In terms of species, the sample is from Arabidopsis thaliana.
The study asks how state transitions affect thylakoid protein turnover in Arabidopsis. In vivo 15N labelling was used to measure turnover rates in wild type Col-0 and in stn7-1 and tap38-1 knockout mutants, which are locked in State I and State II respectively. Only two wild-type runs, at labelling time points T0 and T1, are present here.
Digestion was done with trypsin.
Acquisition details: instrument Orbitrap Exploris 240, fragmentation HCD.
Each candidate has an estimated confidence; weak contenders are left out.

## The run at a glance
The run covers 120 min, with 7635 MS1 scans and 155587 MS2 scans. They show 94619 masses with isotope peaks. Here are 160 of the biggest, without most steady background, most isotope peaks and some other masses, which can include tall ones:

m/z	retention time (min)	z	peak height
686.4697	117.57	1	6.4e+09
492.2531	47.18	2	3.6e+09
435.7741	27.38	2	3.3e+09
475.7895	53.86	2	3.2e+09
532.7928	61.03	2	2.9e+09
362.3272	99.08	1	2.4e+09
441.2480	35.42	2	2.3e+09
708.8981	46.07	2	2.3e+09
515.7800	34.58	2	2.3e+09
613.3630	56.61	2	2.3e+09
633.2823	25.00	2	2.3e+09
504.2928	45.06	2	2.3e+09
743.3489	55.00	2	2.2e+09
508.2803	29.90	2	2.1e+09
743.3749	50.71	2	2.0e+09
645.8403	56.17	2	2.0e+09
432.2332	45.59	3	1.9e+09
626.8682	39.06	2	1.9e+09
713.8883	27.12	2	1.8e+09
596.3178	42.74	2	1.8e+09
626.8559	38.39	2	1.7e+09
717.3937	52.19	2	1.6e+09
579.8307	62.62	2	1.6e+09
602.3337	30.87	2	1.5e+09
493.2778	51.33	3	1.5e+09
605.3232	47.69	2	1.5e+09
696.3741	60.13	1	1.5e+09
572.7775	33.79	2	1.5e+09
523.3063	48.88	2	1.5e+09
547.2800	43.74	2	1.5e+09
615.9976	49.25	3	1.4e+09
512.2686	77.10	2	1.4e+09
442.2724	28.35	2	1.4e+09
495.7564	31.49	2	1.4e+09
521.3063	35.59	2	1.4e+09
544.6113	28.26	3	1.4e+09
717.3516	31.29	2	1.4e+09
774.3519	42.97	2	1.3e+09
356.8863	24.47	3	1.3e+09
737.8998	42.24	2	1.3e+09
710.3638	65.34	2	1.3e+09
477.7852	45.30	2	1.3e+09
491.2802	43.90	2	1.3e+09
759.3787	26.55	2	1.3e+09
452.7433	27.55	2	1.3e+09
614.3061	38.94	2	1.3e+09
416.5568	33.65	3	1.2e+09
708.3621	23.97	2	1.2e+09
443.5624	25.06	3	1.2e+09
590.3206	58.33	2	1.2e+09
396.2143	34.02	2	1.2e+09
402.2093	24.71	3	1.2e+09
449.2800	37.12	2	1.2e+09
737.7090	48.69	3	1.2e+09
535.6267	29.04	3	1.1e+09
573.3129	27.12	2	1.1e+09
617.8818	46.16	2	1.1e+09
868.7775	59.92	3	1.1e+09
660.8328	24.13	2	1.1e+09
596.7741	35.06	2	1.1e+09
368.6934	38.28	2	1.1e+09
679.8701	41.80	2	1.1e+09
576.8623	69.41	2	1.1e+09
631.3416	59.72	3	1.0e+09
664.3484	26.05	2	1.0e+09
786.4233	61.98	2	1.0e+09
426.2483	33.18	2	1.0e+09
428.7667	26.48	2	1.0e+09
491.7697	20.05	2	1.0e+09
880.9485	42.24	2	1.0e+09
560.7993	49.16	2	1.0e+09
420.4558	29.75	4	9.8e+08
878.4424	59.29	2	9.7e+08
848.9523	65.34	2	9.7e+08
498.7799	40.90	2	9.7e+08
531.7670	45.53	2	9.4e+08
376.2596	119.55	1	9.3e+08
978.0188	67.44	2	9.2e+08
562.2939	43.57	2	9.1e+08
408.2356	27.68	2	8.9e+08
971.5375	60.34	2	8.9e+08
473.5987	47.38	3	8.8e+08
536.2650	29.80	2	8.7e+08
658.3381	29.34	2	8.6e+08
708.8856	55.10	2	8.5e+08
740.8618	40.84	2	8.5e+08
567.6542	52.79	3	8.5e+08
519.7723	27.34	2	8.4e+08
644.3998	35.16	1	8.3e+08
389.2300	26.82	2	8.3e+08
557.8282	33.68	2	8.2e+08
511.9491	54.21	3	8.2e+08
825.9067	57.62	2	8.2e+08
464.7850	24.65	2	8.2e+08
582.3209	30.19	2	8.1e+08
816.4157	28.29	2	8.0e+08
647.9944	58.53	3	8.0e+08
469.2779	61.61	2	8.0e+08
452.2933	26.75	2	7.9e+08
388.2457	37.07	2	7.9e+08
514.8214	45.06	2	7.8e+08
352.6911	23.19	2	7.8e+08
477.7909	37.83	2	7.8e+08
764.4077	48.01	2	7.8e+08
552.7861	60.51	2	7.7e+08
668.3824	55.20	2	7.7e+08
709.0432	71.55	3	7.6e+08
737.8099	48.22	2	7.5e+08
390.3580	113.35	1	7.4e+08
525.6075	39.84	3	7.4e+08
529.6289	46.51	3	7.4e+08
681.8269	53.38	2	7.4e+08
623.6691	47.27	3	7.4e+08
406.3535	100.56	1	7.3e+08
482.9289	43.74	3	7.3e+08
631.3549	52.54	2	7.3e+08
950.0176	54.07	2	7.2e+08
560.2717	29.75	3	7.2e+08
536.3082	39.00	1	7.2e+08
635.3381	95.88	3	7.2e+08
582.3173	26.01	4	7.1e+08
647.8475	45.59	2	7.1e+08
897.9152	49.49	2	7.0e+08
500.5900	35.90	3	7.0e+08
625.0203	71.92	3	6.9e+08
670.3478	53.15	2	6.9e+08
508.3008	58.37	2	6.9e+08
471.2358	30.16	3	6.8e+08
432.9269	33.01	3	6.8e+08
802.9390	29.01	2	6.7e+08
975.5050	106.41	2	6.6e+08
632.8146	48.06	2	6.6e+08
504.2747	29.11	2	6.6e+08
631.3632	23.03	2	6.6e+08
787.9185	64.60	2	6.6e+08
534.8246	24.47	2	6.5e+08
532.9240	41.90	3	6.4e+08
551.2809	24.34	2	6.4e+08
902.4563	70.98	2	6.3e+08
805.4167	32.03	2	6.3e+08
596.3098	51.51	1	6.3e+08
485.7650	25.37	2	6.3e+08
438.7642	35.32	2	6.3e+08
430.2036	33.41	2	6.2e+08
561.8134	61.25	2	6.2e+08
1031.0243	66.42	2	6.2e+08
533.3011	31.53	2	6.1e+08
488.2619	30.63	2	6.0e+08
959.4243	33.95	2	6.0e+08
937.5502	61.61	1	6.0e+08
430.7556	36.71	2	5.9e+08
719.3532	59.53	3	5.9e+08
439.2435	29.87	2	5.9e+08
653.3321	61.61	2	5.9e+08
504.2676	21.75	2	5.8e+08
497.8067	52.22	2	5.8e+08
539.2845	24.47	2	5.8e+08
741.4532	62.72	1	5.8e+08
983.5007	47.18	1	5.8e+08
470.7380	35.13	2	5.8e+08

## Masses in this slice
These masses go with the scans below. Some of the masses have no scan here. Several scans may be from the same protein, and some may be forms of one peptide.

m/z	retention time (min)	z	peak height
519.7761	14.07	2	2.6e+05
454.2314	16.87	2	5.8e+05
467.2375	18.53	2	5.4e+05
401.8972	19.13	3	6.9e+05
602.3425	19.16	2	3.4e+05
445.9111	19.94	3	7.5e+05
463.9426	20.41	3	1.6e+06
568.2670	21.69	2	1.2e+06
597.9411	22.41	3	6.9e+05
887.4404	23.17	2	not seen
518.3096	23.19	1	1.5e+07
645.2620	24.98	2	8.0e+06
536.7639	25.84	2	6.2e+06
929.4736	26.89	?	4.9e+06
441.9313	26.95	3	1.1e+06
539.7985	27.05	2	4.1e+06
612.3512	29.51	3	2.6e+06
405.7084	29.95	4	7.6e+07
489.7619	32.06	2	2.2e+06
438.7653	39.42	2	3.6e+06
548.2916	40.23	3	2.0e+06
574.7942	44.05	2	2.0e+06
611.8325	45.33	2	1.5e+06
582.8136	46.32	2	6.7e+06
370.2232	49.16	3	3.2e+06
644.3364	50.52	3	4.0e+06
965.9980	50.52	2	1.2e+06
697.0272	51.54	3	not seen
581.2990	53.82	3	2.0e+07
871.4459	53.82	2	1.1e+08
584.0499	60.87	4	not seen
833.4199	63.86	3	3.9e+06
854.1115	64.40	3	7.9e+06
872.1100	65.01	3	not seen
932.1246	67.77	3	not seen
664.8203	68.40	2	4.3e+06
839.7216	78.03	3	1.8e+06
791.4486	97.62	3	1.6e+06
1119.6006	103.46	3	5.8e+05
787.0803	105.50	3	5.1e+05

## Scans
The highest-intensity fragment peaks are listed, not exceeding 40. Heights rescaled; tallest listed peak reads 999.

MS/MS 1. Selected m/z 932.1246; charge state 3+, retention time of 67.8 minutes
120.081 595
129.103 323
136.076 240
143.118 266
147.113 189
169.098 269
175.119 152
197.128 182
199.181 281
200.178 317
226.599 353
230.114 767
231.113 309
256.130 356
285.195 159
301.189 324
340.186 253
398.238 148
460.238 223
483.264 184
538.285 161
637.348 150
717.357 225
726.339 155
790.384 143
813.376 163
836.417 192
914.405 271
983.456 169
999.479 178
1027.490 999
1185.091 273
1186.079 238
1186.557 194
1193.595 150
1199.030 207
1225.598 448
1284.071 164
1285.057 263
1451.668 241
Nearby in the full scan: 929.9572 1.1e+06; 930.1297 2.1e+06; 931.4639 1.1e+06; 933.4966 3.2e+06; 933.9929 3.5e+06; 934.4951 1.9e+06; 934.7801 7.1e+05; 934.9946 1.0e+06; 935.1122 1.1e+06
ID: GLPASPGAAVGQVVFTAEEAEAWHSQGK - about even / IVRSSDTYTAMIDGFC[Carbamidomethyl]KTGM[Oxidation]LNVAK - less likely
The fragments do not clearly separate these candidates.
Protein: Pyruvate, phosphate dikinase 1, chloroplastic (PPDK, O23404), if the peptide is right
What each peak is for the first candidate:
  147.113 y1
  1185.091 y23^2
  129.103 y1-H2O
  143.118 a2
  120.081 immonium F

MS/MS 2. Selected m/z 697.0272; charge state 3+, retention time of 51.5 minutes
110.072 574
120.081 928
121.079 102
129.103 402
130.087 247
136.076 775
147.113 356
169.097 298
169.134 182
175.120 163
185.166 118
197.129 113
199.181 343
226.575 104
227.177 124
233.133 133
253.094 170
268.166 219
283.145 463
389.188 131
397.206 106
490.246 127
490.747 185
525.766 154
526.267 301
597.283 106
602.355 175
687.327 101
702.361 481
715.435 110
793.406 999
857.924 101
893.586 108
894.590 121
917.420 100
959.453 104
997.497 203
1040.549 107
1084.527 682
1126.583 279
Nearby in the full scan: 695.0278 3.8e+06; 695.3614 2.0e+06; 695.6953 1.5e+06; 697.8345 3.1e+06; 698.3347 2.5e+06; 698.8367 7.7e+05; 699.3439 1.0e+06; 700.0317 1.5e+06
ID: LIDHFGMAYTSHILDQVK picked at isotope +1 - highly likely
Protein: DNA-directed RNA polymerase subunit beta'' (rpoC2, P56764)
What each peak is:
  147.113 y1
  602.355 y5
  715.435 y6
  227.177 b2
  687.327 b12^2
  857.924 b15^2
  129.103 y1-H2O
  130.087 y1-NH3
  199.181 a2
  110.072 immonium H
  120.081 immonium F
  136.076 immonium Y

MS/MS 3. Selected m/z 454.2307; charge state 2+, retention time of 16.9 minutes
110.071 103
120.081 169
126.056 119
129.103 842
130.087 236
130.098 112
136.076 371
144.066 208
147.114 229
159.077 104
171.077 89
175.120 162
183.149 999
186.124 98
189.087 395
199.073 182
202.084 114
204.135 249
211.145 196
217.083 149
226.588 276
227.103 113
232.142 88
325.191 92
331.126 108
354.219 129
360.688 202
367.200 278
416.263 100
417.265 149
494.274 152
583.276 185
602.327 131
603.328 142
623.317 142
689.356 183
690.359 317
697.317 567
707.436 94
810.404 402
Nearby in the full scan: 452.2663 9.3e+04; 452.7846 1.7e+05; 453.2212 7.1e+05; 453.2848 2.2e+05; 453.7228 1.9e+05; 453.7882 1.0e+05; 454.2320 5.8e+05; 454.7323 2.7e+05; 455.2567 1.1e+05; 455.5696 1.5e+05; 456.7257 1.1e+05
ID: PLNSEYGK - almost certain
Protein: Photosystem II reaction center protein H (psbH, P56780)
What each peak is:
  147.114 y1
  204.135 y2
  367.200 y3
  583.276 y5
  697.317 y6
  810.404 y7
  211.145 b2
  325.191 b3
  129.103 y1-H2O
  130.087 y1-NH3
  186.124 y2-H2O
  183.149 a2
  189.087 SE-CO internal
  199.073 SE-H2O internal
  202.084 NS internal
  217.083 SE internal
  331.126 NSE internal
  136.076 immonium Y

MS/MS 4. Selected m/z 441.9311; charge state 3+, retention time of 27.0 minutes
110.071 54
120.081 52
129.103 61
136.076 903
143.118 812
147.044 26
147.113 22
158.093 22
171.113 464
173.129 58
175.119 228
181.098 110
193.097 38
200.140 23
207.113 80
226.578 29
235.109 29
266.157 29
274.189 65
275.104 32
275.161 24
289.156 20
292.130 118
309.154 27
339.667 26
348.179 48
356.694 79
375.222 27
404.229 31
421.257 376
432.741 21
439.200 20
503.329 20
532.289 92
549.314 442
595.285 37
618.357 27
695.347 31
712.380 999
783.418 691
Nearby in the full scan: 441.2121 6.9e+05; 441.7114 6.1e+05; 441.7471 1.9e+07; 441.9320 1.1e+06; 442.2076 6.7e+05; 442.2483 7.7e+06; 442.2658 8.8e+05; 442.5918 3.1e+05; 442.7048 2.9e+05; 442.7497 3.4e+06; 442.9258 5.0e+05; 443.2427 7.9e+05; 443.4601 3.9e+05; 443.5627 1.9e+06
ID: TVHVGVLDSLKR - highly likely
Protein: Translation initiation factor IF-2, chloroplastic (At1g17220, Q9SHI1)
What each peak is:
  175.119 y1
  503.329 y4
  618.357 y5
  375.222 y10^3
  158.093 y1-NH3
  200.140 y3-NH3^2
  173.129 a2
  110.071 immonium H

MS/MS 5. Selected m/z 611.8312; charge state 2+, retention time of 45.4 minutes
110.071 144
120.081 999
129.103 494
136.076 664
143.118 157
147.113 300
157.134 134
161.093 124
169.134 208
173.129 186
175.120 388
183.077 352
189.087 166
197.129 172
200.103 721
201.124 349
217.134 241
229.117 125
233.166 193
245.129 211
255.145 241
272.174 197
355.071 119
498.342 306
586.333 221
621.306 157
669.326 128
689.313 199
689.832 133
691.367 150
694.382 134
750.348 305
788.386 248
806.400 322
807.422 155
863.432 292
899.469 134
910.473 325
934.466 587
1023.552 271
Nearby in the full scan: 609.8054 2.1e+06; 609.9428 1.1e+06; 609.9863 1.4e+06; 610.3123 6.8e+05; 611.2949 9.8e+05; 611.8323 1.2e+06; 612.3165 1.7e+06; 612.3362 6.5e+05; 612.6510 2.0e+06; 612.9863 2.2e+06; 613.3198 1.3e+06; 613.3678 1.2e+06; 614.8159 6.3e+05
ID: AQIGAIYEMVK - highly likely
Protein: Aldehyde dehydrogenase family 3 member F1 (ALDH3F1, Q70E96)
What each peak is:
  147.113 y1
  669.326 y5
  910.473 y8
  1023.552 y9
  200.103 b2
  129.103 y1-H2O
  183.077 b2-NH3
  136.076 immonium Y

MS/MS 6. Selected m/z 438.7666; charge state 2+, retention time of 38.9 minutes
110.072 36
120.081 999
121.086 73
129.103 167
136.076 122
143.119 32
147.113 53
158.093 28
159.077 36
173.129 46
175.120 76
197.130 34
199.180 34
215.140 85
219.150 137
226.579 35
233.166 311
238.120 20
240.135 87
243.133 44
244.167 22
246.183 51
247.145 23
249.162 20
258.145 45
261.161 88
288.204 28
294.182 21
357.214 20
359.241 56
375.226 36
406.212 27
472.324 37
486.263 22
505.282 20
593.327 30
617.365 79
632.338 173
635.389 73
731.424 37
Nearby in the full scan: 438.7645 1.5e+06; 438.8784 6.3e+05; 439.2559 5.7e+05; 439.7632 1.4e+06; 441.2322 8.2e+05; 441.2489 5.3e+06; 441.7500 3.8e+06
ID: QIYIALR - highly likely
Protein: Phospholipid-transporting ATPase (ALA7, A0A1I9LT85)
What each peak is:
  175.120 y1
  288.204 y2
  359.241 y3
  472.324 y4
  635.389 y5
  158.093 y1-NH3
  136.076 immonium Y

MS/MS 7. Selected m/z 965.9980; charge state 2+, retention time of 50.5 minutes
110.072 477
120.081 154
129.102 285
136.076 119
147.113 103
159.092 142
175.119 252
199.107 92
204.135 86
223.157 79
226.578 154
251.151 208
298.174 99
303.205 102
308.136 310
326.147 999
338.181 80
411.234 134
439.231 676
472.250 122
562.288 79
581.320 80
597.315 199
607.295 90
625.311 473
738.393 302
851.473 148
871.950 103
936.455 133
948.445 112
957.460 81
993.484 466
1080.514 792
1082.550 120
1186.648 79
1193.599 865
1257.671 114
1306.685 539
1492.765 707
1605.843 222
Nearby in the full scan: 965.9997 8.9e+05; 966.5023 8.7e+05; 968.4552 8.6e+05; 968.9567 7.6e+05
ID: TSHLWILSGGSC[Carbamidomethyl]GSSLIR - almost certain
Protein: DNA-directed RNA polymerase subunit beta'' (rpoC2, P56764)
What each peak is:
  175.119 y1
  936.455 y9
  993.484 y10
  1080.514 y11
  1193.599 y12
  1306.685 y13
  1492.765 y14
  1605.843 y15
  871.950 y16^2
  326.147 b3
  439.231 b4
  625.311 b5
  738.393 b6
  851.473 b7
  308.136 b3-H2O
  607.295 b5-H2O
  411.234 a4
  597.315 a5
  223.157 HL-CO internal
  251.151 HL internal
  338.181 SHL internal
  110.072 immonium H
  159.092 immonium W

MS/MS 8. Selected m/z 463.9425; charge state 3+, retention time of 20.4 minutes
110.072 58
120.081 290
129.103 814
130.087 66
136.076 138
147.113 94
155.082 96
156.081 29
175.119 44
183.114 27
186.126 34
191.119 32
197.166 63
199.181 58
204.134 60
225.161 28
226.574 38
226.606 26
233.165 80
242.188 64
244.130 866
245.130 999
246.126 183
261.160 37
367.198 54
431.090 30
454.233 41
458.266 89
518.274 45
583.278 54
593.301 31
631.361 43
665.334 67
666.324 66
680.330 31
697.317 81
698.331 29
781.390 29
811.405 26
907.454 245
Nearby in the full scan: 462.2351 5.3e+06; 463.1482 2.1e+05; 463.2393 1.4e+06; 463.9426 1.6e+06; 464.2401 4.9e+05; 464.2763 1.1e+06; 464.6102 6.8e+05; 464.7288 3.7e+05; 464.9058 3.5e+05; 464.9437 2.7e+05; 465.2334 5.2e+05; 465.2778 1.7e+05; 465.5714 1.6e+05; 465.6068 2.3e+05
Compared with scan 3, the neutral mass is about 482.36 Da heavier. Recurring here: scan 3's y1, y2, y3, y5 and y6.
ID: KLLKPLNSEYGK - almost certain
Protein: Photosystem II reaction center protein H (psbH, P56780)
What each peak is:
  147.113 y1
  204.134 y2
  367.198 y3
  583.278 y5
  697.317 y6
  907.454 y8
  454.233 y8^2
  518.274 y9^2
  631.361 y11^2
  242.188 b2
  129.103 y1-H2O
  130.087 y1-NH3
  186.126 y2-H2O
  225.161 b2-NH3
  458.266 p-NH3^3
  136.076 immonium Y

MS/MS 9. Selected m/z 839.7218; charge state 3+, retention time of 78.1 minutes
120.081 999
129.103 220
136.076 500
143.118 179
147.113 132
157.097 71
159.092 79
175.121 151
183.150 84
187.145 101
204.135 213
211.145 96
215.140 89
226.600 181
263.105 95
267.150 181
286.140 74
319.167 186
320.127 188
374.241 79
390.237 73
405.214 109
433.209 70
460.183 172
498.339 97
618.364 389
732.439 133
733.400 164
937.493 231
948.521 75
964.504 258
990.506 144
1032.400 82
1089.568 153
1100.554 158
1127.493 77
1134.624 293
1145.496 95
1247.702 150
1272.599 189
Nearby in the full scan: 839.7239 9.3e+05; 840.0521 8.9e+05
ID: DAYMNYSRPLSTTSGGVNNWQR - about even / KAYMKQSAEGYDEFESYLDSR - less likely
The fragments do not clearly separate these candidates.
Protein: Respiratory burst oxidase homolog protein E (AN1_LOCUS2060, A0A654ECQ6), if the peptide is right
What each peak is for the first candidate:
  175.121 y1
  136.076 immonium Y
  159.092 immonium W
Further peaks fit a co-eluting peptide: FDGILGLGFQEISVGK/2 at m/z 840.45, with y1 147.113, y2 204.135, b2 263.105, b3 320.127, y4 390.237, b4 433.209, y9 964.504, y12 1247.702

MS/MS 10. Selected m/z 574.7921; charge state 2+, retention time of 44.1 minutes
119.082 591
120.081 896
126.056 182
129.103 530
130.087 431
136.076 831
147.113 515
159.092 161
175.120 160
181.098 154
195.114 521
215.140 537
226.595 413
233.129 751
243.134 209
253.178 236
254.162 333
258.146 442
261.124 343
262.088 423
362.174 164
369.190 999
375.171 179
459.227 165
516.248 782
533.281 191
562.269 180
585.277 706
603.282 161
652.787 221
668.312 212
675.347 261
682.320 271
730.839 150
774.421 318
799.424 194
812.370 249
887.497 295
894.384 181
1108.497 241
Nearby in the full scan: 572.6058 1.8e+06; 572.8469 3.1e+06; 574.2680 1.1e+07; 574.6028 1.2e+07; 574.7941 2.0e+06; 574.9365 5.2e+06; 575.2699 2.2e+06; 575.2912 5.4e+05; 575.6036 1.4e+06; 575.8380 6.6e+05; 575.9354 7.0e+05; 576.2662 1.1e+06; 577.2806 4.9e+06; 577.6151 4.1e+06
ID: TC[Carbamidomethyl]LVLNWDK - almost certain
Protein: DNA-directed RNA polymerase subunit beta'' (rpoC2, P56764)
What each peak is:
  147.113 y1
  562.269 y4
  675.347 y5
  774.421 y6
  887.497 y7
  262.088 b2
  375.171 b3
  129.103 y1-H2O
  130.087 y1-NH3
  159.092 immonium W

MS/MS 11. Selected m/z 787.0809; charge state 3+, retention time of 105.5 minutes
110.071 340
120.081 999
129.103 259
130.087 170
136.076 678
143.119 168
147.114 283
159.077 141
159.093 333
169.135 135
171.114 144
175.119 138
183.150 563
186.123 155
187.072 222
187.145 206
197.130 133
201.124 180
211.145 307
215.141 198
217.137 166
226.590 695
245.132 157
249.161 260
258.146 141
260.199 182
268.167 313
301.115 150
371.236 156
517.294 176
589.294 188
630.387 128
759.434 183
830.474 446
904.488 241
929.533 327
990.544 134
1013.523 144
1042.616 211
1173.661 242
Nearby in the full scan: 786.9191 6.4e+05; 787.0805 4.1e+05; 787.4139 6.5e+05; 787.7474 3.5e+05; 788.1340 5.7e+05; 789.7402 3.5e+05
ID: GENVDDLLETVMLVAELQELK picked at isotope +1 - almost certain
Protein: Translation initiation factor IF-2, chloroplastic (At1g17220, Q9SHI1)
What each peak is:
  147.114 y1
  260.199 y2
  517.294 y4
  630.387 y5
  759.434 y6
  830.474 y7
  929.533 y8
  1042.616 y9
  1173.661 y10
  187.072 b2
  301.115 b3
  129.103 y1-H2O
  130.087 y1-NH3
  371.236 y3-H2O
  159.077 a2

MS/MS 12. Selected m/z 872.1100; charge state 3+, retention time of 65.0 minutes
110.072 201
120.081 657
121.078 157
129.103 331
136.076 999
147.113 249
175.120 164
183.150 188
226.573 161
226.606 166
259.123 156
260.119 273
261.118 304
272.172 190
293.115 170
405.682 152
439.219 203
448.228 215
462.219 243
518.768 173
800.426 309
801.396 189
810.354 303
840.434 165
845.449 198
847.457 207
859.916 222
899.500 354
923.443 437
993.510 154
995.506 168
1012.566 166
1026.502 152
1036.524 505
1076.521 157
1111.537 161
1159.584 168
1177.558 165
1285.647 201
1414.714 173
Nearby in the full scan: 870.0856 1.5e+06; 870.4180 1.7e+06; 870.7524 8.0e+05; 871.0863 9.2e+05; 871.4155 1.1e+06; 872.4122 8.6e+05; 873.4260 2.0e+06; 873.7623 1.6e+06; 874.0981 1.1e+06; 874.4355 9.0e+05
ID: VHGHYSEILYEGDTLVTFIYEK picked at isotope +1 - highly likely
Protein: DNA-directed RNA polymerase subunit beta'' (rpoC2, P56764)
What each peak is:
  147.113 y1
  439.219 y3
  800.426 y6
  899.500 y7
  1012.566 y8
  1285.647 y11
  1414.714 y12
  810.354 b7
  405.682 b7^2
  923.443 b8
  462.219 b8^2
  1036.524 b9
  518.768 b9^2
  129.103 y1-H2O
  293.115 YE internal
  110.072 immonium H
  120.081 immonium F
  136.076 immonium Y

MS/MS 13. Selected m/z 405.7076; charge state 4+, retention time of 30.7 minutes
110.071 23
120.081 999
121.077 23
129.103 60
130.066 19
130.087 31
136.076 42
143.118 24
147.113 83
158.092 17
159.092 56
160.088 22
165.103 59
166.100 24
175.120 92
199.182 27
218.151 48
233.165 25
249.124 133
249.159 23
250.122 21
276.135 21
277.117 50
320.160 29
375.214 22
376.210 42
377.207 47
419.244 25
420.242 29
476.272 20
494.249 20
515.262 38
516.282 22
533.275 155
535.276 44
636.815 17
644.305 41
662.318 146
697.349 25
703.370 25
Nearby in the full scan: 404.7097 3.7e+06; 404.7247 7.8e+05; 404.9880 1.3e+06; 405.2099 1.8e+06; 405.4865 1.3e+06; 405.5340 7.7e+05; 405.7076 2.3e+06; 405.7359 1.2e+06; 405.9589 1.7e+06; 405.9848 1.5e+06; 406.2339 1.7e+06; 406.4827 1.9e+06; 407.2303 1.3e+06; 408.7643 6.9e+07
ID: IFSGDIHFPDKTDK - highly likely
Protein: DNA-directed RNA polymerase subunit beta'' (rpoC2, P56764)
What each peak is:
  147.113 y1
  703.370 y6
  494.249 y8^2
  636.815 y11^2
  129.103 y1-H2O
  130.087 y1-NH3
  233.165 a2
  110.071 immonium H
  120.081 immonium F

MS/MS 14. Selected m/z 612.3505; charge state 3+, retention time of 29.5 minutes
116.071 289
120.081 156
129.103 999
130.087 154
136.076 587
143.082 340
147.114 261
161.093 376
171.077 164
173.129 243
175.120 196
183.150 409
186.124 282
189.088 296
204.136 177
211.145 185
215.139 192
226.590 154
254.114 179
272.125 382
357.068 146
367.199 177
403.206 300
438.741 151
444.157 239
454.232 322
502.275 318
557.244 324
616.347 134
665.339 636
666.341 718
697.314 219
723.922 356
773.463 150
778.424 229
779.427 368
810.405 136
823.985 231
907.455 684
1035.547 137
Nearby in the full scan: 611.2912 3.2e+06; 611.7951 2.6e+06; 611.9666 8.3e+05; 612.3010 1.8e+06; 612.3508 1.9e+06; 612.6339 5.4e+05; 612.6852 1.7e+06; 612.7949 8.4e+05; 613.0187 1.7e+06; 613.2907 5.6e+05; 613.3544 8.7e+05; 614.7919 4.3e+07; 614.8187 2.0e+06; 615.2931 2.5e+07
Against scan 8, this peptide measures about 445.22 Da heavier. Shared peaks include scan 8's y1, y2, y3, y6, y8 and y8^2.
ID: STTVGKLLKPLNSEYGK - almost certain
Protein: Photosystem II reaction center protein H (psbH, P56780)
What each peak is:
  147.114 y1
  204.136 y2
  367.199 y3
  697.314 y6
  810.405 y7
  907.455 y8
  454.232 y8^2
  1035.547 y9
  723.922 y13^2
  773.463 y14^2
  823.985 y15^2
  189.088 b2
  129.103 y1-H2O
  130.087 y1-NH3
  186.124 y2-H2O
  171.077 b2-H2O
  272.125 b3-H2O
  161.093 a2
  183.150 PL-CO internal
  211.145 PL internal
  136.076 immonium Y

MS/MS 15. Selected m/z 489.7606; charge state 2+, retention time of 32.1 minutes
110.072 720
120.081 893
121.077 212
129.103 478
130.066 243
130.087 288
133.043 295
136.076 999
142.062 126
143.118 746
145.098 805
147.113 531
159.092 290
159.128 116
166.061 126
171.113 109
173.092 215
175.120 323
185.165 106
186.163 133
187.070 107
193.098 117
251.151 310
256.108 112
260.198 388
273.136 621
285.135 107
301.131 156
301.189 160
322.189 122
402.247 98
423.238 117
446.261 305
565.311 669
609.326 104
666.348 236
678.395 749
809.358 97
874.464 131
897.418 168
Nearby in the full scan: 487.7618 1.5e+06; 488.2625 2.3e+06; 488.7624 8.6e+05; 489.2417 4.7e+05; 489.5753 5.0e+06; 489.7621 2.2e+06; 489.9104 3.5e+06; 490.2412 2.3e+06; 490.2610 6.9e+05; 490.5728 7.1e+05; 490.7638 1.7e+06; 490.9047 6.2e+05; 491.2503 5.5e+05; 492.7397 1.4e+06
ID: NWIYVQR - highly likely
Protein: DNA-directed RNA polymerase subunit beta'' (rpoC2, P56764)
What each peak is:
  175.120 y1
  402.247 y3
  565.311 y4
  678.395 y5
  301.131 b2
  273.136 a2
  136.076 immonium Y
  159.092 immonium W

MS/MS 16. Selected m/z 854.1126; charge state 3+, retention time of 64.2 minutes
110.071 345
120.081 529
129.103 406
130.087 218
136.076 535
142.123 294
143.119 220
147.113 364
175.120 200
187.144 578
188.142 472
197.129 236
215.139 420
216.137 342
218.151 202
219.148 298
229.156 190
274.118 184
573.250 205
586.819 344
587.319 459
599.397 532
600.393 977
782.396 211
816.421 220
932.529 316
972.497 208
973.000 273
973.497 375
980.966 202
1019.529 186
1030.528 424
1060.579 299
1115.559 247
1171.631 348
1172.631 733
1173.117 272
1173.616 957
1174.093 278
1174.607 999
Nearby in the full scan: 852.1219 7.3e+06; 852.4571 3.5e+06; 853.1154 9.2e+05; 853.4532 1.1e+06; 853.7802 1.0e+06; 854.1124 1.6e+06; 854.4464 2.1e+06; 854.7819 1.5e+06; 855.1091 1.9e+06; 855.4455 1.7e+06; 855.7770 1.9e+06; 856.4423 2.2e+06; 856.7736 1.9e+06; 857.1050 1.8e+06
ID: no reliable match

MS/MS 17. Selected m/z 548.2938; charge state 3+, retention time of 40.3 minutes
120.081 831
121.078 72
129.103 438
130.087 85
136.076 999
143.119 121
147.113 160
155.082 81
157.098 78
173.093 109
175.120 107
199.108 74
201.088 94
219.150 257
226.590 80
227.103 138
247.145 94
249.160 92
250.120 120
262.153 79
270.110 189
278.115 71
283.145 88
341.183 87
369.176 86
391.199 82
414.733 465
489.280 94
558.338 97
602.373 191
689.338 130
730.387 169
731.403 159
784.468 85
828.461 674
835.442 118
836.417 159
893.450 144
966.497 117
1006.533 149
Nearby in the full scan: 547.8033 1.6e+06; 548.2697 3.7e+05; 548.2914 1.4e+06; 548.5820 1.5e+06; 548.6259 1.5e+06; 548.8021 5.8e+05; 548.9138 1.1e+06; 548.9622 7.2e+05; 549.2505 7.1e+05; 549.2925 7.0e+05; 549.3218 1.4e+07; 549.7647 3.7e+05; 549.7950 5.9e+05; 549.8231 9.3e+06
ID: VFNYILYGN[Deamidated]GKPTR - highly likely
Protein: DNA-directed RNA polymerase subunit beta'' (rpoC2, P56764)
What each peak is:
  175.120 y1
  558.338 y5
  730.387 y7
  893.450 y8
  1006.533 y9
  247.145 b2
  219.150 a2
  391.199 NYI internal
  120.081 immonium F
  136.076 immonium Y

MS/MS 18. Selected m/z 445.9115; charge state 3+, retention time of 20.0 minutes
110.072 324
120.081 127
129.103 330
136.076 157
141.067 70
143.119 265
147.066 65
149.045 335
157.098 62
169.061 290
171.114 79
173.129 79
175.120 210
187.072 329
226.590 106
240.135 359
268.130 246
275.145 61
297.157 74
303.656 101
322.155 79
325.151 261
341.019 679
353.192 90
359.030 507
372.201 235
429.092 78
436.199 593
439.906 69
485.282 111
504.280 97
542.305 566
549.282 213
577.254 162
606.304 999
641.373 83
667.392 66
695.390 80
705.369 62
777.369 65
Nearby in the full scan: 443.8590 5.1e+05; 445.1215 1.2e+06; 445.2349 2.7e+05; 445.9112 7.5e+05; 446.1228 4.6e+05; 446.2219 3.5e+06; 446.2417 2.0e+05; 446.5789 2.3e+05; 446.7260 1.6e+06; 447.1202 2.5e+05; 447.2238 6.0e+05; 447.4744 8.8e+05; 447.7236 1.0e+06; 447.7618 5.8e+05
ID: GIRPDGVHTLDR - highly likely
Protein: Translation initiation factor IF-2, chloroplastic (At1g17220, Q9SHI1)
What each peak is:
  175.120 y1
  504.280 y4
  171.114 b2
  695.390 b7
  143.119 a2
  667.392 a7
  439.906 p-H2O^3
  110.072 immonium H
Further peaks fit a co-eluting peptide: EGVGLNM[Oxidation]R/2 at m/z 446.22, with b2 187.072, y2 322.155, y3 436.199, y4 549.282, y5 606.304, y6 705.369

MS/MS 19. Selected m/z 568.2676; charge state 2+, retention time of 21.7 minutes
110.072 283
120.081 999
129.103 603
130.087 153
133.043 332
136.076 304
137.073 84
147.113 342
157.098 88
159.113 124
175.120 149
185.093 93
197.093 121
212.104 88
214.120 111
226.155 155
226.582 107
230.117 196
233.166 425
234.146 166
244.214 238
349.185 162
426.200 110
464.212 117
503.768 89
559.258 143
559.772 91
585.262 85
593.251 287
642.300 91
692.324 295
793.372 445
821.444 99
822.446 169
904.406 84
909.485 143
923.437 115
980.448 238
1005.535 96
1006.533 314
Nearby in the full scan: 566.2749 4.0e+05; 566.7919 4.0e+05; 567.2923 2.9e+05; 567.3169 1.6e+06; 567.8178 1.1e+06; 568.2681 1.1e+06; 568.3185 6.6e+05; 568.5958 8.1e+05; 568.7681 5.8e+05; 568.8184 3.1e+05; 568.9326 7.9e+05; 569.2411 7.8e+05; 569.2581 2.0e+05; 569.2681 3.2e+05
ID: [Acetyl]-ATQTVEDSSR - almost certain
Protein: Photosystem II reaction center protein H (psbH, P56780)
What each peak is:
  175.120 y1
  349.185 y3
  464.212 y4
  593.251 y5
  692.324 y6
  793.372 y7
  904.406 y8-NH3
  197.093 b2-H2O
  426.200 b4-H2O
  559.258 p-H2O^2

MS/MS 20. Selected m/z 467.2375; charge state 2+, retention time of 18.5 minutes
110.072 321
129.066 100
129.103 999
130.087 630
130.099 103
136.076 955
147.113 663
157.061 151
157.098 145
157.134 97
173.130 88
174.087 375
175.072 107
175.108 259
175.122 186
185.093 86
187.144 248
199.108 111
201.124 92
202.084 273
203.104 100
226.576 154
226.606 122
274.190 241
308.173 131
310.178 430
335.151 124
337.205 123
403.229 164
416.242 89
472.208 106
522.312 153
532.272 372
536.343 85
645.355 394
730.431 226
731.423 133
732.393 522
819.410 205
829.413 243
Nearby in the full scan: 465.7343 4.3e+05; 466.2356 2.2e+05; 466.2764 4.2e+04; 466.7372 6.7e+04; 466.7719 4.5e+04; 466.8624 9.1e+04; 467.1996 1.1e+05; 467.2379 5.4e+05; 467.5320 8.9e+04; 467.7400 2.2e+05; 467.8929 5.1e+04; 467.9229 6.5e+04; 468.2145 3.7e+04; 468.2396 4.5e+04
ID: NSSLEEVR - almost certain
Protein: DNA-directed RNA polymerase subunit beta'' (rpoC2, P56764)
What each peak is:
  175.122 y1
  274.190 y2
  403.229 y3
  532.272 y4
  645.355 y5
  732.393 y6
  819.410 y7
  202.084 b2
  174.087 a2

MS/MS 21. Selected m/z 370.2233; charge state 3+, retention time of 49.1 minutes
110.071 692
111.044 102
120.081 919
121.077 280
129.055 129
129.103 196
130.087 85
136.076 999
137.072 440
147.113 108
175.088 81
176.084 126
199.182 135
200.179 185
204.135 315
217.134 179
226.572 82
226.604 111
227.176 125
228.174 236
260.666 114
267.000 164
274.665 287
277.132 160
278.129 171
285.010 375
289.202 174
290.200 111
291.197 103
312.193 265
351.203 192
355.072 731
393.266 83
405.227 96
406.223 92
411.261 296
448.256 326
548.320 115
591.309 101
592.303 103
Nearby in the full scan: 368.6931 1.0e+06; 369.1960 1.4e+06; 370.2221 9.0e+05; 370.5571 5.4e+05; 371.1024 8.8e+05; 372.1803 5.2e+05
ID: no peptide assigned

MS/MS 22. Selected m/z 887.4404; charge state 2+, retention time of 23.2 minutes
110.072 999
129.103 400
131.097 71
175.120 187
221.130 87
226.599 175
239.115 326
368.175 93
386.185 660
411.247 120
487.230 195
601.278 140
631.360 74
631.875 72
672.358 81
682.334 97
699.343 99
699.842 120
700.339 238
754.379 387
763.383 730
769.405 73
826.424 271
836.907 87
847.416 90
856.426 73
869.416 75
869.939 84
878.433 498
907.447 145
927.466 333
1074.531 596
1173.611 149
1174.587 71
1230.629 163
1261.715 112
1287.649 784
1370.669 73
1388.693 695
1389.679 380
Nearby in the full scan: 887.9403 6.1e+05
ID: TFHTGGVFTGGTAEHVR - almost certain
Protein: DNA-directed RNA polymerase subunit beta'' (rpoC2, P56764)
What each peak is:
  175.120 y1
  411.247 y3
  769.405 y7
  826.424 y8
  927.466 y9
  1074.531 y10
  1173.611 y11
  1230.629 y12
  1287.649 y13
  1388.693 y14
  763.383 y15^2
  836.907 y16^2
  386.185 b3
  487.230 b4
  601.278 b6
  700.339 b7
  847.416 b8
  1370.669 y14-H2O
  754.379 y15-H2O^2
  368.175 b3-H2O
  682.334 b7-H2O
  221.130 a2
  878.433 p-H2O^2
  239.115 HT internal
  110.072 immonium H

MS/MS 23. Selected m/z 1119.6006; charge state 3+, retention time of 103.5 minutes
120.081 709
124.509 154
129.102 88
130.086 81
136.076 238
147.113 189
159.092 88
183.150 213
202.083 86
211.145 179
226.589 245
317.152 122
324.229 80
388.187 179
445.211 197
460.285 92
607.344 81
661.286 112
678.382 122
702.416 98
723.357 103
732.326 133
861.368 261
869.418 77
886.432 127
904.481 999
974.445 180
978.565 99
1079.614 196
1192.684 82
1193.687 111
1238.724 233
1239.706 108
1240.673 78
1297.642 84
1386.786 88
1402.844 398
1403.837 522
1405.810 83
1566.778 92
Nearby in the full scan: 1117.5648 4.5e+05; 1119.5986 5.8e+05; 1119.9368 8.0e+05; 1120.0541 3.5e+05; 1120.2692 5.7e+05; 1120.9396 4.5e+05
ID: NSSGPLGTATPISNFYSFLPLLTYNQISLIK - highly likely
Protein: DNA-directed RNA polymerase subunit beta'' (rpoC2, P56764)
What each peak is:
  147.113 y1
  978.565 y8
  1079.614 y9
  1402.844 y12
  202.083 b2
  886.432 b10
  1297.642 b14
  129.102 y1-H2O
  130.086 y1-NH3
  324.229 LPL internal
  120.081 immonium F
  136.076 immonium Y
  1403.837 y12 13C

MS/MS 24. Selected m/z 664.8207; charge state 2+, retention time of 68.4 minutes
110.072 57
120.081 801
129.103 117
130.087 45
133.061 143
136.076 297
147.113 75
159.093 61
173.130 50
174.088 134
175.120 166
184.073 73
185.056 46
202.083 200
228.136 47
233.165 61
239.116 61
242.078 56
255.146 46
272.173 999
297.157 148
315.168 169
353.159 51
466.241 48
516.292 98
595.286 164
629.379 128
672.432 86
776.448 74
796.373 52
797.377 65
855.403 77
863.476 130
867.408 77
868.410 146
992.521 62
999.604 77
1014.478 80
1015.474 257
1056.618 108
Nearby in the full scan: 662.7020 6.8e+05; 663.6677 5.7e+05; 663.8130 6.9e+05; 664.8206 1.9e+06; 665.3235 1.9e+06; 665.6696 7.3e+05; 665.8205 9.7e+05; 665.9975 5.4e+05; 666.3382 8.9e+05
ID: NSIFAFFDDPR - almost certain
Protein: DNA-directed RNA polymerase subunit beta'' (rpoC2, P56764)
What each peak is:
  175.120 y1
  272.173 y2
  796.373 y6
  867.408 y7
  1014.478 y8
  202.083 b2
  315.168 b3
  255.146 y2-NH3
  184.073 b2-H2O
  185.056 b2-NH3
  297.157 b3-H2O
  174.088 a2
  120.081 immonium F
Further peaks fit a co-eluting peptide: THNLEPYFESFINNLR/3 at m/z 665.32, with b2 239.116, b3 353.159, b4 466.241, y4 516.292, b5 595.286, y5 629.379, y6 776.448, b7 855.403, y7 863.476, y8 992.521

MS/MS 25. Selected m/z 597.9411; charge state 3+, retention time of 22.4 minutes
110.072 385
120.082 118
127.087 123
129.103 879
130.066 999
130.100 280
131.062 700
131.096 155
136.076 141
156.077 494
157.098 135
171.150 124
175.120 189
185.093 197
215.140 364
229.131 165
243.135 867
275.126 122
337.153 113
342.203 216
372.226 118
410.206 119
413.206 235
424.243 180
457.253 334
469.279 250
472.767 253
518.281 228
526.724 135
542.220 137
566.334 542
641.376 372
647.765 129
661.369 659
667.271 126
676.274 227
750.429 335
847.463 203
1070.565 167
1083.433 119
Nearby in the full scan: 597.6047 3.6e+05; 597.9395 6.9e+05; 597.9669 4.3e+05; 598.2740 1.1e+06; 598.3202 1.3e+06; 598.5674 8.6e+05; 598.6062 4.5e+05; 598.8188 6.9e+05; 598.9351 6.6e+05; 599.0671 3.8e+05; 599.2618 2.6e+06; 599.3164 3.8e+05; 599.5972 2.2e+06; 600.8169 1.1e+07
ID: LEVVGPGGPPDGHGDDHH - highly likely
Protein: Cytochrome c oxidase subunit 5b-2, mitochondrial (COX5B-2, Q9SSB8)
What each peak is:
  156.077 y1
  1083.433 y10
  542.220 y10^2
  647.765 y13^2
  676.274 y14^2
  243.135 b2
  342.203 b3
  275.126 y2-H2O
  667.271 y14-H2O^2
  215.140 a2
  110.072 immonium H

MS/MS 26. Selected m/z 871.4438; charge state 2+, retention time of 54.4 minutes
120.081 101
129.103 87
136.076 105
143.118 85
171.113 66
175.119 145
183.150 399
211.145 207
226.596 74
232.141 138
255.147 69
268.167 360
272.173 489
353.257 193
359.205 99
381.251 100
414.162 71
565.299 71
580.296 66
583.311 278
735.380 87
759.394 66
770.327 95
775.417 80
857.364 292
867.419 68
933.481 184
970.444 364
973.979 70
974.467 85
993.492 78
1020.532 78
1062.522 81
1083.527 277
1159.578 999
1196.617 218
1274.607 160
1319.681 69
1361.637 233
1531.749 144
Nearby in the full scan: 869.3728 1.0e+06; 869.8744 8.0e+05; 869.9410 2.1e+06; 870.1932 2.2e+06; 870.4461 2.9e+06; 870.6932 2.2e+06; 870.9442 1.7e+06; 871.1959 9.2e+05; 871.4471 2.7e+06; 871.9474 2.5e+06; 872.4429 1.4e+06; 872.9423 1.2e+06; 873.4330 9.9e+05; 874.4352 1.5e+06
ID: ESQSLLILSSSNC[Carbamidomethyl]FR picked at isotope +1 - highly likely
Protein: DNA-directed RNA polymerase subunit beta'' (rpoC2, P56764)
What each peak is:
  175.119 y1
  770.327 y6
  857.364 y7
  970.444 y8
  1083.527 y9
  1196.617 y10
  414.162 b4-H2O
  120.081 immonium F

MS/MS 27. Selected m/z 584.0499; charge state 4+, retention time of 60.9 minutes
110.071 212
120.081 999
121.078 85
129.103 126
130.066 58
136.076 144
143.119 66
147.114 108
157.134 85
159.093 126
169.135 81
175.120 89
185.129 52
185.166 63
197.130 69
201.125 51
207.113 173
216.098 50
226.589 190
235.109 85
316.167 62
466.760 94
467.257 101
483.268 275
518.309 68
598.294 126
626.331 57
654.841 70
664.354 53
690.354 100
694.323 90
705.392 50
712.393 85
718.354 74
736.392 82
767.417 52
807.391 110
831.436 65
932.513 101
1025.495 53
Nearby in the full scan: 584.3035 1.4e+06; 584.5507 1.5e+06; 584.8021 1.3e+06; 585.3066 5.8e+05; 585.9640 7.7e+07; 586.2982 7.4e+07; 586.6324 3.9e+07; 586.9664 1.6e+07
ID: VDGHDLGLFAIFDGHLGHDVAK - highly likely
Protein: Probable protein phosphatase 2C 20 (PPC3-1.2, Q9SIU8)
What each peak is:
  147.114 y1
  626.331 y6
  467.257 y9^2
  598.294 y11^2
  654.841 y12^2
  690.354 y13^2
  694.323 b7
  807.391 b8
  1025.495 b10
  129.103 y1-H2O
  201.125 y2-NH3
  157.134 AI-CO internal
  185.129 AI internal
  110.071 immonium H
  120.081 immonium F

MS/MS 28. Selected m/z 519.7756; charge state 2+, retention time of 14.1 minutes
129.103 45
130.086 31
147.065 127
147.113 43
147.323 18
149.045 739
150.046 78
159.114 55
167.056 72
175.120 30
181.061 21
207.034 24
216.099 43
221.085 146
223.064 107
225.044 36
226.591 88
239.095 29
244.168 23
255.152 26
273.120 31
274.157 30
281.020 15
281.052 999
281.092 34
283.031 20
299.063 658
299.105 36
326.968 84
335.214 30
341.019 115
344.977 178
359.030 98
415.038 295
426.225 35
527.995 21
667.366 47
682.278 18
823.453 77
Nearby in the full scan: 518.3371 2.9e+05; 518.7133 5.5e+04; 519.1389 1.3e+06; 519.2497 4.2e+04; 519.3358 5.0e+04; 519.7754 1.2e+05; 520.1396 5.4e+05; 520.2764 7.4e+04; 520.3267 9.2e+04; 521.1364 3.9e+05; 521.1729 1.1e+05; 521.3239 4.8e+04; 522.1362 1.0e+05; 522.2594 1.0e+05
ID: SQGVQIHNR - highly likely
Protein: DNA-directed RNA polymerase subunit beta'' (rpoC2, P56764)
What each peak is:
  175.120 y1
  426.225 y3
  667.366 y5
  823.453 y7
  216.099 b2
  273.120 b3

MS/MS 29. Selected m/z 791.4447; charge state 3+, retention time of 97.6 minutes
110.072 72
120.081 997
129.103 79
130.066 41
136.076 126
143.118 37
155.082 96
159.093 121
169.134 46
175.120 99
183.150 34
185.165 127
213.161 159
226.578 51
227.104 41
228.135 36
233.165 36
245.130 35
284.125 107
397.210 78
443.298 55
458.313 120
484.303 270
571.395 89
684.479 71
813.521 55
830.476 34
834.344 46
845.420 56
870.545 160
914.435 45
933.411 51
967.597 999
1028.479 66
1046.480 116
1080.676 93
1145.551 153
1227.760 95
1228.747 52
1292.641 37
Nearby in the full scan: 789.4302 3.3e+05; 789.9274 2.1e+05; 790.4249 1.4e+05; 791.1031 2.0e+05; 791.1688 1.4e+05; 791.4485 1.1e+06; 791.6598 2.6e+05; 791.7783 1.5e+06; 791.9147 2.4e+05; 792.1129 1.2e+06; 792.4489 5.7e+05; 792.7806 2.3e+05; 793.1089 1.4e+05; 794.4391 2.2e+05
ID: VLVSEEGMSNVFLPGELIGLLR - almost certain
Protein: DNA-directed RNA polymerase subunit beta'' (rpoC2, P56764)
What each peak is:
  175.120 y1
  458.313 y4
  571.395 y5
  684.479 y6
  813.521 y7
  870.545 y8
  967.597 y9
  484.303 y9^2
  1080.676 y10
  1227.760 y11
  213.161 b2
  845.420 b8
  1046.480 b10
  1145.551 b11
  914.435 b9-H2O
  1028.479 b10-H2O
  185.165 a2
  155.082 PG internal
  284.125 PGE internal
  397.210 LPGE internal
  120.081 immonium F

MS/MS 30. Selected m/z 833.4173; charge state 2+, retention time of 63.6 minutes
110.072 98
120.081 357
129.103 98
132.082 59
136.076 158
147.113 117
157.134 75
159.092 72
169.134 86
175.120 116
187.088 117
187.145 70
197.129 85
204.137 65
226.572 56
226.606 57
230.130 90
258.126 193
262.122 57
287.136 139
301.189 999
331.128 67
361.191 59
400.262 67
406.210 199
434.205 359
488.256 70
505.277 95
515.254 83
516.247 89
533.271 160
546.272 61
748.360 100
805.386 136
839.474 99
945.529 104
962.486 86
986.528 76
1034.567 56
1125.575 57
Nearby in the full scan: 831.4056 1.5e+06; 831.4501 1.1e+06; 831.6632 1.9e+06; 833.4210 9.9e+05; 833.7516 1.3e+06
ID: no peptide assigned

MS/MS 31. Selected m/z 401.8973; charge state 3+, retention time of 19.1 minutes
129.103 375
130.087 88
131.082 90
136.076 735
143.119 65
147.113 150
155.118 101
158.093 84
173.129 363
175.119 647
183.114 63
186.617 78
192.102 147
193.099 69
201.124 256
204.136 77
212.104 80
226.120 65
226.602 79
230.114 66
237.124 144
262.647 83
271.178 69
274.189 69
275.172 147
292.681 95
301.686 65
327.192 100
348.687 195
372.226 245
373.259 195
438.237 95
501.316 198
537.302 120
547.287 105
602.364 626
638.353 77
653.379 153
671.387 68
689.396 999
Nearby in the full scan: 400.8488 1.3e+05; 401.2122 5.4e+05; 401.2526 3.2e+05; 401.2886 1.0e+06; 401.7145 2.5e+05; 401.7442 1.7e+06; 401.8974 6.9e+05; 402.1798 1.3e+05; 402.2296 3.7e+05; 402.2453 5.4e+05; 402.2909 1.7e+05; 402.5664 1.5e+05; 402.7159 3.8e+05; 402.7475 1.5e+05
ID: SAKPYLATPGAK - highly likely
Protein: DNA-directed RNA polymerase subunit beta'' (rpoC2, P56764)
What each peak is:
  147.113 y1
  275.172 y3
  372.226 y4
  186.617 y4^2
  547.287 b5
  129.103 y1-H2O
  130.087 y1-NH3
  201.124 y2-NH3
  131.082 a2
  226.120 PGA internal
  136.076 immonium Y

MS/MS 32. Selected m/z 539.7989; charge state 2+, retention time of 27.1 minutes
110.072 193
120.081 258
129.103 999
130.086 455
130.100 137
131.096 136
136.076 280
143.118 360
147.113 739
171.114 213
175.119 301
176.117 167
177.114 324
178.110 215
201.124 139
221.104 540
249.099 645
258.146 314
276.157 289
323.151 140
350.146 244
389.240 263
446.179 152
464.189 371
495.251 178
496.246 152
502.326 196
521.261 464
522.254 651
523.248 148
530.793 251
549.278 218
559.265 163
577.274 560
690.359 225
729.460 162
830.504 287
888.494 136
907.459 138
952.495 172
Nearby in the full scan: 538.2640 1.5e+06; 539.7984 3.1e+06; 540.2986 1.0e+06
ID: [Gln->pyro-Glu]-QHTNIILEK - almost certain
Protein: DNA-directed RNA polymerase subunit beta'' (rpoC2, P56764)
What each peak is:
  147.113 y1
  276.157 y2
  389.240 y3
  502.326 y4
  729.460 y6
  830.504 y7
  249.099 b2
  350.146 b3
  464.189 b4
  577.274 b5
  690.359 b6
  129.103 y1-H2O
  130.086 y1-NH3
  258.146 y2-H2O
  446.179 b4-H2O
  559.265 b5-H2O
  221.104 a2
  549.278 a5
  530.793 p-H2O^2
  110.072 immonium H

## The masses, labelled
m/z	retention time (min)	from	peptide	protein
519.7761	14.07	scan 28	SQGVQIHNR	rpoC2
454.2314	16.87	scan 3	PLNSEYGK	psbH
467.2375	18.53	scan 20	NSSLEEVR	rpoC2
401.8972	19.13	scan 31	SAKPYLATPGAK	rpoC2
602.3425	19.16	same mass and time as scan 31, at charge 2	SAKPYLATPGAK	rpoC2
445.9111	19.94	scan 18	GIRPDGVHTLDR	At1g17220
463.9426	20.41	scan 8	KLLKPLNSEYGK	psbH
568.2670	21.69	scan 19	[Acetyl]-ATQTVEDSSR	psbH
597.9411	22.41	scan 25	LEVVGPGGPPDGHGDDHH	COX5B-2
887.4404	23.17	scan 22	TFHTGGVFTGGTAEHVR	rpoC2
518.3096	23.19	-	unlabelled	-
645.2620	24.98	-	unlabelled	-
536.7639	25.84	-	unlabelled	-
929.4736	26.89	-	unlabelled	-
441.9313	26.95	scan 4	TVHVGVLDSLKR	At1g17220
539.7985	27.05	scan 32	[Gln->pyro-Glu]-QHTNIILEK	rpoC2
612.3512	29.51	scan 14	STTVGKLLKPLNSEYGK	psbH
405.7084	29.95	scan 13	IFSGDIHFPDKTDK	rpoC2
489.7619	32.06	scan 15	NWIYVQR	rpoC2
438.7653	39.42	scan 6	QIYIALR	ALA7
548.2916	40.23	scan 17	VFNYILYGN[Deamidated]GKPTR	rpoC2
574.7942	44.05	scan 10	TC[Carbamidomethyl]LVLNWDK	rpoC2
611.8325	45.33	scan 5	AQIGAIYEMVK	ALDH3F1
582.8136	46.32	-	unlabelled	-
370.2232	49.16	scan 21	unlabelled	-
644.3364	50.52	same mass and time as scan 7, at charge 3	TSHLWILSGGSC[Carbamidomethyl]GSSLIR	rpoC2
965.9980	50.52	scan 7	TSHLWILSGGSC[Carbamidomethyl]GSSLIR	rpoC2
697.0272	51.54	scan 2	LIDHFGMAYTSHILDQVK picked at isotope +1	rpoC2
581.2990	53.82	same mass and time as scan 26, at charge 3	ESQSLLILSSSNC[Carbamidomethyl]FR picked at isotope +1	rpoC2
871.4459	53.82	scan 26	ESQSLLILSSSNC[Carbamidomethyl]FR picked at isotope +1	rpoC2
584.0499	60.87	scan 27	VDGHDLGLFAIFDGHLGHDVAK	PPC3-1.2
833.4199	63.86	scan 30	unlabelled	-
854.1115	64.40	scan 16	unlabelled	-
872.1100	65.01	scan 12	VHGHYSEILYEGDTLVTFIYEK picked at isotope +1	rpoC2
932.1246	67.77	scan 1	GLPASPGAAVGQVVFTAEEAEAWHSQGK (uncertain)	PPDK, if the peptide is right
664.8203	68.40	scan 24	NSIFAFFDDPR	rpoC2
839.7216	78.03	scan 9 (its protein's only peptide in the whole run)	DAYMNYSRPLSTTSGGVNNWQR (only a guess)	Respiratory burst oxidase homolog protein E (A0A654ECQ6), if the peptide is right (rests on one peptide)
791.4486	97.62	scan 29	VLVSEEGMSNVFLPGELIGLLR	rpoC2
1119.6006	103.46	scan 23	NSSGPLGTATPISNFYSFLPLLTYNQISLIK	rpoC2
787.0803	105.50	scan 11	GENVDDLLETVMLVAELQELK picked at isotope +1	At1g17220

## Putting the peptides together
- Scans 2, 7, 10, 12, 13, 15, 17, 20, 22, 23, 24, 26, 28, 29, 31 and 32: 16 peptides of DNA-directed RNA polymerase subunit beta'' (rpoC2, P56764). These scans cover residues 26-43, 339-355, 473-490, 610-620, 720-733, 759-765, 810-823, 835-851, 929-943, 970-1000, 1098-1131, 1206-1214, 1227-1248 and 1333-1341 of its 1376 residues.
- Scans 3, 8, 14 and 19: 4 peptides of Photosystem II reaction center protein H (psbH, P56780). These scans cover residues 2-11 and 16-32 of its 73 residues.
- Scans 4, 11 and 18: 3 peptides of Translation initiation factor IF-2, chloroplastic (At1g17220, Q9SHI1). These scans cover residues 446-457, 652-672 and 957-968 of its 1026 residues.